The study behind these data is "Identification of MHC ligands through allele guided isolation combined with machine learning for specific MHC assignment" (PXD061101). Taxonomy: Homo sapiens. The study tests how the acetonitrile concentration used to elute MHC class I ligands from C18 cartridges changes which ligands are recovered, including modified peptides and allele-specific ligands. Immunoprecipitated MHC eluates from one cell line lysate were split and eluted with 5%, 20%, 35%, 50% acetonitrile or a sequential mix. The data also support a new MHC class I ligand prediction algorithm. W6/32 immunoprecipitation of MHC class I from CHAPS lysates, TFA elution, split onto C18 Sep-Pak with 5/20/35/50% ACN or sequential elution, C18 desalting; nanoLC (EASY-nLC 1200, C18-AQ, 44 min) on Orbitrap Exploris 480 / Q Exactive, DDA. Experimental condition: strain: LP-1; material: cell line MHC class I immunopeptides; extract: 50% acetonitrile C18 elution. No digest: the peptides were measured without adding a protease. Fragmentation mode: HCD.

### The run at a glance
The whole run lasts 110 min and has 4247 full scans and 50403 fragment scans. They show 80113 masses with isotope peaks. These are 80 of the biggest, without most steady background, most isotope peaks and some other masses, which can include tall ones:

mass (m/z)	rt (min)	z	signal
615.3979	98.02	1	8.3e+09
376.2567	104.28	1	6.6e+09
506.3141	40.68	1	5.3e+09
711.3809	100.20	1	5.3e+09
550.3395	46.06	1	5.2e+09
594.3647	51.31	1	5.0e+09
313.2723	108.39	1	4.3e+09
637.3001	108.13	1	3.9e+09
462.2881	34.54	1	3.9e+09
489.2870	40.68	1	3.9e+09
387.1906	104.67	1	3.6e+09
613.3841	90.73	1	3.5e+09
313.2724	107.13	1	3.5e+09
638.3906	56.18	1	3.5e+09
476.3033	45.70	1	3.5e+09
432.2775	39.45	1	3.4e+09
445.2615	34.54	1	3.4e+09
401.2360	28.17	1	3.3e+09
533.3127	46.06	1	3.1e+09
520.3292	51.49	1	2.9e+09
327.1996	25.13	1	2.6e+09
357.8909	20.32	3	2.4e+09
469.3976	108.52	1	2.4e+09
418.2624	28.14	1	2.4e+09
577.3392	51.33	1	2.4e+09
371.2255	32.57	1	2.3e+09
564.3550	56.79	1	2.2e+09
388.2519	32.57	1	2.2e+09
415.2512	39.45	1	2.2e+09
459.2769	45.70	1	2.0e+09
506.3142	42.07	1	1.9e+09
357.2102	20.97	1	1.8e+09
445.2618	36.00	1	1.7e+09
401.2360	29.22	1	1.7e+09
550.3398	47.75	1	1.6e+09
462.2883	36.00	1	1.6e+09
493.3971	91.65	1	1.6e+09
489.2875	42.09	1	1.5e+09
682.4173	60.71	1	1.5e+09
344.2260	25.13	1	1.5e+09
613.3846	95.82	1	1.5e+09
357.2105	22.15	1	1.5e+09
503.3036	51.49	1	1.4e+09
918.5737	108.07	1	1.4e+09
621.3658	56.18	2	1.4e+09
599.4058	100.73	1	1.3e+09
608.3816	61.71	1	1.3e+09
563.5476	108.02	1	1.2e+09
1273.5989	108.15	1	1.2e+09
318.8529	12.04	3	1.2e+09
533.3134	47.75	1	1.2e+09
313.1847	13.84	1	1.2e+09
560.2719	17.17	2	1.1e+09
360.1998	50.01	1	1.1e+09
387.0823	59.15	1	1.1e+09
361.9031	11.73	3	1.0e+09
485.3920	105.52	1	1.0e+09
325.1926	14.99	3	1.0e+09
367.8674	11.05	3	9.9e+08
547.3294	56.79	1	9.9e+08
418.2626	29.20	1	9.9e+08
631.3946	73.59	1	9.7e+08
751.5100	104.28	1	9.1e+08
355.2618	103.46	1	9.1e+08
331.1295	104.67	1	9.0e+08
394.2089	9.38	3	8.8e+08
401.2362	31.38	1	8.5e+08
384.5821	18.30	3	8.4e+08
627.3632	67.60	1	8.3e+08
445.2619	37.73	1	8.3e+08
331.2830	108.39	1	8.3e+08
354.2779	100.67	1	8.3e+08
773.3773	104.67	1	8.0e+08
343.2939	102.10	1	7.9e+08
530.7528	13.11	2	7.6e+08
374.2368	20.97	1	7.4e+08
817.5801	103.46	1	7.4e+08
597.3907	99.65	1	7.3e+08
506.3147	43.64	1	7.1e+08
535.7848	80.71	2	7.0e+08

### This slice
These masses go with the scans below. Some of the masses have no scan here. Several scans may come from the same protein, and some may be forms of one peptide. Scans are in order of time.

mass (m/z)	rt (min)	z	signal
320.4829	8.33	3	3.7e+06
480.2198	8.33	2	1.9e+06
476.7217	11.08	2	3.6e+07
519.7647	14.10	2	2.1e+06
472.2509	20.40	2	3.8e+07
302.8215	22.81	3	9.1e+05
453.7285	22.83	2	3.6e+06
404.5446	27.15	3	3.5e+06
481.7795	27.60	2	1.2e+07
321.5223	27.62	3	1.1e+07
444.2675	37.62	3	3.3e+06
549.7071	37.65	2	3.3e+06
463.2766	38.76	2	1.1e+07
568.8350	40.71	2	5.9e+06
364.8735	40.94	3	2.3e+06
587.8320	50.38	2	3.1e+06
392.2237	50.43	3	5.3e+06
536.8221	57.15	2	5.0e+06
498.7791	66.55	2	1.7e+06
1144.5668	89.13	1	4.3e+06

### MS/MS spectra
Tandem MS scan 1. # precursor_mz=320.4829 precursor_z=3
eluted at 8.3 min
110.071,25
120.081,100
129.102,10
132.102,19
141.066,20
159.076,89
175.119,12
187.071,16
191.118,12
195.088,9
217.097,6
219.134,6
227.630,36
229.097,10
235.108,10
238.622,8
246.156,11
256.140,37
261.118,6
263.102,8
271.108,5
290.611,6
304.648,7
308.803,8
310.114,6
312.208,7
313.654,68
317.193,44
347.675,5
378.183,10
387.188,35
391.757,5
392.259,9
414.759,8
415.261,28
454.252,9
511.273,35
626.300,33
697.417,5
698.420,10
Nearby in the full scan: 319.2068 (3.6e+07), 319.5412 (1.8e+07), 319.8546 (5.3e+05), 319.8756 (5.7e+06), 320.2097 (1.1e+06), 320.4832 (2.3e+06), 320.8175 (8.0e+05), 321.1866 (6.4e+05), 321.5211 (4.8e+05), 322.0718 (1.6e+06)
Assignment: DAFDGHAAR (prob. 99%)
Fragment annotation:
imm. H 110.071
imm. F 120.081
a2 159.076
y1 175.119
b2 187.071
int. GH 195.088
y4(2+) 227.630
int. FD-CO 235.108
y2 246.156
y5(2+) 256.140
int. FD 263.102
y6-H2O(2+) 304.648
int. DGH 310.114
y6(2+) 313.654
y3 317.193
y7-H2O(2+) 378.183
y7(2+) 387.188
y4 454.252
y5 511.273
y6 626.300

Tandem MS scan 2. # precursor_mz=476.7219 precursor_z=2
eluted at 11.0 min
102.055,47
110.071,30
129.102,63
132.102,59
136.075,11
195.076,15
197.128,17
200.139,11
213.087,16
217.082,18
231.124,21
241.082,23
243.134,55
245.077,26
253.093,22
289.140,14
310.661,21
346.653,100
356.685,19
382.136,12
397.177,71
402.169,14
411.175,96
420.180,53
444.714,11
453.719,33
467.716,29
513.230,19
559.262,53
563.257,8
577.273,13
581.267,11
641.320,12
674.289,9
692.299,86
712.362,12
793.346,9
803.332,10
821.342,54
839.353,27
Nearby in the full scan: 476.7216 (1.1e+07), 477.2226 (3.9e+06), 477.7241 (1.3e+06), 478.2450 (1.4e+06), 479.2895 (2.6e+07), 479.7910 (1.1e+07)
Assignment: (pyro)-QEAKHDEL (prob. 99%)
Fragment annotation:
imm. E 102.055
imm. H 110.071
y1 132.102
int. AK 200.139
a2 213.087
int. DE-CO 217.082
b2 241.082
y2-H2O 243.134
int. DE 245.077
int. HD 253.093
b5(2+) 289.140
b6(2+) 346.653
y6(2+) 356.685
int. HDE 382.136
b7-H2O(2+) 402.169
b7(2+) 411.175
precursor-H2O(2+) 467.716
y4 513.230
b5-H2O 559.262
b5 577.273
y5 641.320
b6-H2O 674.289
b6 692.299
y6 712.362
a7 793.346
b7-H2O 803.332
b7 821.342

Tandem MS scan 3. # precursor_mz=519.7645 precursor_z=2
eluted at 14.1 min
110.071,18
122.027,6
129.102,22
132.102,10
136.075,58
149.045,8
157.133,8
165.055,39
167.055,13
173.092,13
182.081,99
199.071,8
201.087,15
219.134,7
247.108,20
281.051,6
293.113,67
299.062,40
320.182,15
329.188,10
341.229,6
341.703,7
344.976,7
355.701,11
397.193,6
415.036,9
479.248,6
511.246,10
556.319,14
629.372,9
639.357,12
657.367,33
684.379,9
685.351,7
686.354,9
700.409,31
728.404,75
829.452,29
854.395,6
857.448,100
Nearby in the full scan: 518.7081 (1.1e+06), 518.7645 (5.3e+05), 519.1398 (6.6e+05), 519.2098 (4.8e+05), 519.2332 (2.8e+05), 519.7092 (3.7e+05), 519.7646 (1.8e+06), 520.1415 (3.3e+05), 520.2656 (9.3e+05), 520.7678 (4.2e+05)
Assignment: ALRSQTAEY (prob. 99%)
Fragment annotation:
imm. Y 136.075
a2 157.133
int. TA 173.092
y1 182.081
int. AE 201.087
y2-H2O 293.113
b6-H2O(2+) 320.182
b6(2+) 329.188
b3 341.229
b7-H2O(2+) 355.701
precursor-NH3(2+) 511.246
b5 556.319
a6 629.372
b6-H2O 639.357
b6 657.367
a7 700.409
b7 728.404
a8 829.452
y7 854.395
b8 857.448

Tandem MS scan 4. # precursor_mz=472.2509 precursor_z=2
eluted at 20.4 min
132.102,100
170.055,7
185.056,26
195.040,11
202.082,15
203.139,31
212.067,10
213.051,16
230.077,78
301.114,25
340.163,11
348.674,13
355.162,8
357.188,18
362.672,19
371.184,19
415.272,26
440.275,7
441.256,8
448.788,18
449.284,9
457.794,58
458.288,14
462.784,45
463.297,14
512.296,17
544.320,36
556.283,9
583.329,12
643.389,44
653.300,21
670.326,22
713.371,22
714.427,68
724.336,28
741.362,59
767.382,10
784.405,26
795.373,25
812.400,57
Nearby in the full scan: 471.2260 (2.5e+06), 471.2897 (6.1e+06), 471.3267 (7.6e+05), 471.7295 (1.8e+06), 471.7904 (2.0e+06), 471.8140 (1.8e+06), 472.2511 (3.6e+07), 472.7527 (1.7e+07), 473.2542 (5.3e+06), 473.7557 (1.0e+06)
Assignment: DNAVRNAAL (prob. 99%)
Fragment annotation:
y1 132.102
a2 202.082
y2 203.139
b2-H2O 212.067
b2-NH3 213.051
b2 230.077
b3 301.114
b7-NH3(2+) 362.672
b7(2+) 371.184
int. NAVR 441.256
y5 544.320
b5 556.283
y6 643.389
b6-NH3 653.300
b6 670.326
a7 713.371
y7 714.427
b7-NH3 724.336
b7 741.362
a8 784.405
b8-NH3 795.373
b8 812.400

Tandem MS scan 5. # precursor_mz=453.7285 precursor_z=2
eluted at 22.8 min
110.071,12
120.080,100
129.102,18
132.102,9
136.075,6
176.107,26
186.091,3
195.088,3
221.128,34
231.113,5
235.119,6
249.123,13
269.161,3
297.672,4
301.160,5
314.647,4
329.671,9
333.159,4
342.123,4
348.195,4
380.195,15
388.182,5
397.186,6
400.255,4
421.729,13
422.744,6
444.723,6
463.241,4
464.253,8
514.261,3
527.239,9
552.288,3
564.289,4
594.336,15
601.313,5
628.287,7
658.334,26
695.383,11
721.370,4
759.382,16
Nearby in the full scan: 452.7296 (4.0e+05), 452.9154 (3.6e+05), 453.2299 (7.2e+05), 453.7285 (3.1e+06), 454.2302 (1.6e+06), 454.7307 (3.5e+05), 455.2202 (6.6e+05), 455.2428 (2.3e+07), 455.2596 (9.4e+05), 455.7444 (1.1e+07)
Assignment: FTGHM(ox)GKL (prob. 99%)
Fragment annotation:
imm. H 110.071
imm. F 120.080
y1 132.102
int. GH 195.088
a2 221.128
b2-H2O 231.113
b2 249.123
y5-CH4SO(2+) 269.161
y6-CH4SO(2+) 297.672
y5(2+) 301.160
y6(2+) 329.671
int. M(ox)GK 333.159
int. GHM(ox) 342.123
y7-CH4SO(2+) 348.195
y7(2+) 380.195
b7(2+) 388.182
y4-CH4SO 400.255
precursor-CH4SO(2+) 421.729
precursor-H2O(2+) 444.723
y4 464.253
y6-CH4SO 594.336
y5 601.313
y6 658.334
y7-CH4SO 695.383
y7 759.382

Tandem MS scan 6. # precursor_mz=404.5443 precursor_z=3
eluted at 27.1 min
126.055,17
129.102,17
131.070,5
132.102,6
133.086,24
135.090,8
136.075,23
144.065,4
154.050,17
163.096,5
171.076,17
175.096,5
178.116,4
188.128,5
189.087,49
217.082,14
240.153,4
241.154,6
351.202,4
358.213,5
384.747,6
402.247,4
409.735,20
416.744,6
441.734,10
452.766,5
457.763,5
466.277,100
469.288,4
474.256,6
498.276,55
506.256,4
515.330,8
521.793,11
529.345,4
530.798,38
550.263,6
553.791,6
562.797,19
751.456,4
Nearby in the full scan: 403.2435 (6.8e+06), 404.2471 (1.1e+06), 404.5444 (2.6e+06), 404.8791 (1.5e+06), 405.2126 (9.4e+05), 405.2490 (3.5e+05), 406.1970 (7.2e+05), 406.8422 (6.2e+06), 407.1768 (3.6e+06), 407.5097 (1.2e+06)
Assignment: SEYM(ox)RLRQL (prob. 99%)
Fragment annotation:
y1 132.102
imm. Y 136.075
a2 189.087
b2 217.082
y6-CH4SO(2+) 384.747
y6(2+) 416.744
y7-CH4SO(2+) 466.277
y7(2+) 498.276
y4 529.345
y8-CH4SO(2+) 530.798
y8-H2O(2+) 553.791
y8(2+) 562.797

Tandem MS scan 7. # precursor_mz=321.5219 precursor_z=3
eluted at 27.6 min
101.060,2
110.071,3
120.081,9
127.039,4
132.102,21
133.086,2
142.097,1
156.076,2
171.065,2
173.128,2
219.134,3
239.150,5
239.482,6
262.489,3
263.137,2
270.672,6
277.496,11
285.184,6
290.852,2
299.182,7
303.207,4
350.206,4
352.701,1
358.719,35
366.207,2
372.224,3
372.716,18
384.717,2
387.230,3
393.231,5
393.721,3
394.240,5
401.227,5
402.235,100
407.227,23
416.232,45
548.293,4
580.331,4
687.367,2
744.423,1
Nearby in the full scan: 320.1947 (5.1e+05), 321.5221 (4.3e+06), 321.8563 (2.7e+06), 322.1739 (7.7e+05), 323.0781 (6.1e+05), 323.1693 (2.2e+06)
Assignment: VRAGRGFSL (prob. 98%)
Fragment annotation:
b2-NH3(2+) 120.081
y1 132.102
y2 219.134
b2-NH3 239.150
b5(2+) 270.672
b6(2+) 299.182
b7(2+) 372.716
b8-H2O(2+) 407.227
b8(2+) 416.232
b6-NH3 580.331
b7 744.423

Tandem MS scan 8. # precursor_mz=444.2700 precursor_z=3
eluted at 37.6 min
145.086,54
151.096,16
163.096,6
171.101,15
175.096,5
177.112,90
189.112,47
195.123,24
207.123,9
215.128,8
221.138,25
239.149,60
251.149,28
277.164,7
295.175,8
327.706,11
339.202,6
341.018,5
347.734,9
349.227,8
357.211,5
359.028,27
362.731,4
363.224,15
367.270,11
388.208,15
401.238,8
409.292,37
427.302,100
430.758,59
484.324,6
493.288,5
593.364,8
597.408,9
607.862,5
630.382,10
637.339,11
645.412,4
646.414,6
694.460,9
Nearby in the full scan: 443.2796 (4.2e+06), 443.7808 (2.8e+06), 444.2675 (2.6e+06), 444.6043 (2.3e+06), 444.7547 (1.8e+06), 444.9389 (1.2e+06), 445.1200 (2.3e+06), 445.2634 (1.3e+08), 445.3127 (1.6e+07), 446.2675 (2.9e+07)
Assignment: APRPASGPIRPIV (prob. 90%)
Fragment annotation:
y6(2+) 347.734
y4 484.324
b5 493.288
y5 597.408
y12(2+) 630.382
b7 637.339
y6 694.460

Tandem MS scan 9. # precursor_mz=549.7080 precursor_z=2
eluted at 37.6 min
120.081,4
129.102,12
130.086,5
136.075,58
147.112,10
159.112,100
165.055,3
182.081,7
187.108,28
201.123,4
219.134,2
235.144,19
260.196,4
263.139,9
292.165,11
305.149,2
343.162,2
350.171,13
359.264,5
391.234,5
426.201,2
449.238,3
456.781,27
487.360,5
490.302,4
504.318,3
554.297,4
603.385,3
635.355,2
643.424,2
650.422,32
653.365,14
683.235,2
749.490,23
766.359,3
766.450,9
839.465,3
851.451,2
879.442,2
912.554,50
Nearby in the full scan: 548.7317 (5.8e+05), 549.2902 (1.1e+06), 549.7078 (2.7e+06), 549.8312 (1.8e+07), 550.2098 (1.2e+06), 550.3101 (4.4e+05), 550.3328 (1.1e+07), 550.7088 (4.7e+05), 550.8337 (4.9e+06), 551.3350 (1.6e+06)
Assignment: NEEYM(ox)YAY (prob. 90%)
Fragment annotation:
imm. Y 136.075
y1 182.081
b5 683.235

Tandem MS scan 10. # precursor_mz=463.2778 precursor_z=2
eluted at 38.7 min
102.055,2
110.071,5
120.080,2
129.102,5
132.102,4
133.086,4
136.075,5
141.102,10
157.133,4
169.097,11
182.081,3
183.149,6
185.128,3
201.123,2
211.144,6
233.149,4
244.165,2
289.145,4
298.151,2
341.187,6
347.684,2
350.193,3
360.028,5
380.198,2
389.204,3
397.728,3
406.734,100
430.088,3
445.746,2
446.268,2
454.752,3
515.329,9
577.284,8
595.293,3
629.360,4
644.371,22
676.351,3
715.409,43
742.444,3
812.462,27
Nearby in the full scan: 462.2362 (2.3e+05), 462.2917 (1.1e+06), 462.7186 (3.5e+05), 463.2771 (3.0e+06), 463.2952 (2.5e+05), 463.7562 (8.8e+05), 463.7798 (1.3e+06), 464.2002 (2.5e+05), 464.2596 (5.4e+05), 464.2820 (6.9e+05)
Assignment: IPAEGRVAL (prob. 90%); alternatively LPAGRPTTL (prob. 5%)
Fragment annotation (top candidate):
imm. E 102.055
y1 132.102
int. PA-CO 141.102
int. PA 169.097
a2 183.149
y2-H2O 185.128
b2 211.144
b8(2+) 397.728
y8(2+) 406.734
y5 515.329
y6 644.371
y7 715.409
y8 812.462

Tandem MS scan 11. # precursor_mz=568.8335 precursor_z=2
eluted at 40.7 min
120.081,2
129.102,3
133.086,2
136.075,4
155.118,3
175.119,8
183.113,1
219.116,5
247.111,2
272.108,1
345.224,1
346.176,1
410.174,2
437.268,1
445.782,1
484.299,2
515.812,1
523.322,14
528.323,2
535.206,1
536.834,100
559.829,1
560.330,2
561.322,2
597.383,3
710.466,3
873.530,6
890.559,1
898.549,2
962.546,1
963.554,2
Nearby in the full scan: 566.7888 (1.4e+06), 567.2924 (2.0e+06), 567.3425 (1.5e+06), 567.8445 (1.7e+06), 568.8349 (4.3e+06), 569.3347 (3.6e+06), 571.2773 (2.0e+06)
Assignment: M(ox)VYLIRVAR (prob. 99%)
Fragment annotation:
imm. Y 136.075
y1 175.119
b2-CH4SO 183.113
a2 219.116
b2 247.111
y3 345.224
b3-CH4SO 346.176
b3 410.174
y7-NH3(2+) 437.268
y7(2+) 445.782
y4-NH3 484.299
precursor-CH4SO(2+) 536.834
precursor-H2O(2+) 559.829
y5-NH3 597.383
y6-NH3 710.466
y7-NH3 873.530
y7 890.559
b8-CH4SO 898.549
b8 962.546
b8+i 963.554

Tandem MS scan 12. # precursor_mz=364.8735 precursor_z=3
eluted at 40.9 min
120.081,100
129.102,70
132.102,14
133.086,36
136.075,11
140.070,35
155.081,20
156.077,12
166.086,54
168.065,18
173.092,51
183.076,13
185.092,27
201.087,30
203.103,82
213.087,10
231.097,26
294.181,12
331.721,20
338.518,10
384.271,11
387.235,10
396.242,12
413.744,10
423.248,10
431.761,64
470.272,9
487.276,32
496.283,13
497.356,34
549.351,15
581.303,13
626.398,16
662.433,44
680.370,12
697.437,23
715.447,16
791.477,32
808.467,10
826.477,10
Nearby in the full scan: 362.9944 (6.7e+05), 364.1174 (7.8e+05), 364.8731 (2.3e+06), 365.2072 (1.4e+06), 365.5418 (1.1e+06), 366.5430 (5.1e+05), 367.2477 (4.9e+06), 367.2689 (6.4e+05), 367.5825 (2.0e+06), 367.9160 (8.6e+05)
Assignment: TEAELRVKF (prob. 99%)
Fragment annotation:
imm. F 120.081
y1 166.086
int. EA-CO 173.092
int. EA-H2O 183.076
int. EA 201.087
a2 203.103
b2-H2O 213.087
b2 231.097
y2 294.181
y5(2+) 331.721
int. RVK 384.271
y6-H2O(2+) 387.235
y6(2+) 396.242
y7-NH3(2+) 423.248
y7(2+) 431.761
int. AELR 470.272
y8-H2O(2+) 487.276
y8(2+) 496.283
int. LRVK 497.356
y4 549.351
y5 662.433
y6 791.477

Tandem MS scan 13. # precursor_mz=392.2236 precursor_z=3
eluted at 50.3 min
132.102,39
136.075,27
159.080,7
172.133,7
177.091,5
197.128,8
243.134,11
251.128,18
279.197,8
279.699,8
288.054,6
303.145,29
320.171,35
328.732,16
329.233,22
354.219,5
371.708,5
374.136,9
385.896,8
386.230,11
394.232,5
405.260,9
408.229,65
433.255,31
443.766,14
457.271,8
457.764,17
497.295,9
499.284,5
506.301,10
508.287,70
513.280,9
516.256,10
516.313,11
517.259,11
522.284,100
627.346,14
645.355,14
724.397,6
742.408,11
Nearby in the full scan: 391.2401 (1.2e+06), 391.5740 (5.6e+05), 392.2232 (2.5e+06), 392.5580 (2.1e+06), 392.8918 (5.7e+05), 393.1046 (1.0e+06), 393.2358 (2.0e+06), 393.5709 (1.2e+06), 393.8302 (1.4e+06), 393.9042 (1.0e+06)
Assignment: YRLPERVEL (prob. 99%)
Fragment annotation:
y1 132.102
imm. Y 136.075
y2-H2O 243.134
b2-NH3 303.145
b2 320.171
y6(2+) 371.708
a3 405.260
b6(2+) 408.229
b3 433.255
b7(2+) 457.764
y8-H2O(2+) 497.295
y4-NH3 499.284
y8(2+) 506.301
b4-NH3 513.280
y4 516.313
b8(2+) 522.284
y5-H2O 627.346
y5 645.355
y6-H2O 724.397
y6 742.408

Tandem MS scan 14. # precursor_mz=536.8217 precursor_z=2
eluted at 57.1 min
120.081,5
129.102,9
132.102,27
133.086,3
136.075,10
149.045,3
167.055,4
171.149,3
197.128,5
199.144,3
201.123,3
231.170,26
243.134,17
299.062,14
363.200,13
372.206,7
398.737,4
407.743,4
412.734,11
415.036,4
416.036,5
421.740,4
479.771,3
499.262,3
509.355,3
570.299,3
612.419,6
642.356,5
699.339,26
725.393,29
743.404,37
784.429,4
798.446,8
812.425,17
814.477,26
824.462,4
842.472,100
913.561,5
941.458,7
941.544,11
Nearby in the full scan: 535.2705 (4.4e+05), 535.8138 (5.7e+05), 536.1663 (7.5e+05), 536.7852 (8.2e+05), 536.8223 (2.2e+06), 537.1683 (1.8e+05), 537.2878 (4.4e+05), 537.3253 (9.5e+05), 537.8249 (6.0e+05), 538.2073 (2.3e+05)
Assignment: SPRTSLTVVL (prob. 90%)
Fragment annotation:
y1 132.102
int. VV-CO 171.149
int. VV 199.144
int. SL 201.123
y2 231.170
b7-H2O(2+) 363.200
b7(2+) 372.206
b8-H2O(2+) 412.734
b8(2+) 421.740
b6 642.356
b7-H2O 725.393
b7 743.404
a8 814.477
b8-H2O 824.462
b8 842.472
b9 941.544

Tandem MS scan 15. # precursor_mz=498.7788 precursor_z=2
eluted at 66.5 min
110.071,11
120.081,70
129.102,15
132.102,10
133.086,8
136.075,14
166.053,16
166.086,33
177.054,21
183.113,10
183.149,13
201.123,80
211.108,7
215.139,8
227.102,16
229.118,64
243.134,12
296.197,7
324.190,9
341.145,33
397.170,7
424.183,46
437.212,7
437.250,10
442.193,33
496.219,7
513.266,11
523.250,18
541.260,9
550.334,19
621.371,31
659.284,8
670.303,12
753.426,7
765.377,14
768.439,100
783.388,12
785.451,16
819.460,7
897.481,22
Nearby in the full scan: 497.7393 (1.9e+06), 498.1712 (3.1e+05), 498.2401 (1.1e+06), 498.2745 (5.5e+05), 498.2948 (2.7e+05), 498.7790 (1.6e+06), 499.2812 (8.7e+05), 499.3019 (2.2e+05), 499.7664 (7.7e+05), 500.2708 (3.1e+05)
Assignment: VEFAIRVY (prob. 98%)
Fragment annotation:
imm. F 120.081
imm. Y 136.075
a2 201.123
b2-H2O 211.108
b2 229.118
y3 437.250
y4 550.334
y5 621.371
y6 768.439
y7 897.481

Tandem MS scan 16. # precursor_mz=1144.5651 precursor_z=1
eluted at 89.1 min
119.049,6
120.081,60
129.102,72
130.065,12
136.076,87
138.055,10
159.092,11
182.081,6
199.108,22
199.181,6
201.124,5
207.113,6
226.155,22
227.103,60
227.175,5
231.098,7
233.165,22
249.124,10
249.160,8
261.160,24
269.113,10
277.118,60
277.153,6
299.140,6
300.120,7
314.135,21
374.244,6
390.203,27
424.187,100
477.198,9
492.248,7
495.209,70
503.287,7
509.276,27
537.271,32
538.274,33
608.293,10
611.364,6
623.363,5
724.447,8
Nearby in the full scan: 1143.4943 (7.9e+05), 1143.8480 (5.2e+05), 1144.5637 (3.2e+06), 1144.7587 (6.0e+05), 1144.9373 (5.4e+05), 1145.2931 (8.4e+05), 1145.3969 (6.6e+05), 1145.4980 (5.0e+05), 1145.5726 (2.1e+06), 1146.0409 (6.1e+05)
Assignment: FEFIIPESY (prob. 90%)
Fragment annotation:
imm. F 120.081
imm. Y 136.076
y1 182.081
int. PE-CO 199.108
int. II-CO 199.181
int. PE 227.103
int. II 227.175
int. FI-CO 233.165
a2 249.124
int. FI 261.160
y2 269.113
b2 277.118
int. PES 314.135
int. FII 374.244
int. EFI 390.203
b3 424.187
y4-H2O 477.198
y4 495.209
int. EFII 503.287
a4 509.276
b4 537.271
y5 608.293

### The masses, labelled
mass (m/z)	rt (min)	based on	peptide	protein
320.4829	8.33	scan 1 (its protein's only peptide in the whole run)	DAFDGHAAR	CDIPT (rests on one peptide)
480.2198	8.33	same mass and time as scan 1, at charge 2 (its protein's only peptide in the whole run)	DAFDGHAAR	CDIPT (rests on one peptide)
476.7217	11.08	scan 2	(pyro)-QEAKHDEL	FKBP9
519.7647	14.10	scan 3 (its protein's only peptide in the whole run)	ALRSQTAEY	OTUD6B (rests on one peptide)
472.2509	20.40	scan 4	DNAVRNAAL	CKAP5
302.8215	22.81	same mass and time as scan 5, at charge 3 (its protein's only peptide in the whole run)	FTGHM(ox)GKL	ATP5F1B (rests on one peptide)
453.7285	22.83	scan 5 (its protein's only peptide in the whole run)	FTGHM(ox)GKL	ATP5F1B (rests on one peptide)
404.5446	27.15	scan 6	SEYM(ox)RLRQL	EZH1 (or a close relative)
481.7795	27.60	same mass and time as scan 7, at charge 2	VRAGRGFSL	RPL13
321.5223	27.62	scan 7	VRAGRGFSL	RPL13
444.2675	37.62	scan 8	APRPASGPIRPIV	RPL13
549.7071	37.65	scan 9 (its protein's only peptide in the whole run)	NEEYM(ox)YAY	RFX5 (rests on one peptide)
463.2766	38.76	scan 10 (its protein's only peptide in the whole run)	IPAEGRVAL	GRHPR (rests on one peptide)
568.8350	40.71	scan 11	M(ox)VYLIRVAR	SPINT2
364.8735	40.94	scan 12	TEAELRVKF	COG8
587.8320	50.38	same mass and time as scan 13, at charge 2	YRLPERVEL	ICAM3
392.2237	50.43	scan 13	YRLPERVEL	ICAM3
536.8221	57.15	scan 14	SPRTSLTVVL	ICAM3
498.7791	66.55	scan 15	VEFAIRVY	WDR19
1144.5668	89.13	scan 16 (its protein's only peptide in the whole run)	FEFIIPESY	ZBTB33 (rests on one peptide)

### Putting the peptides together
- Scans 7 and 8: 2 peptides of Large ribosomal subunit protein eL13 (RPL13, P26373). These scans cover residues 47-59 and 70-78 of its 211 residues.
- Scans 13 and 14: 2 peptides of Intercellular adhesion molecule 3 (ICAM3, P32942). These scans cover residues 114-122 and 145-154 of its 547 residues.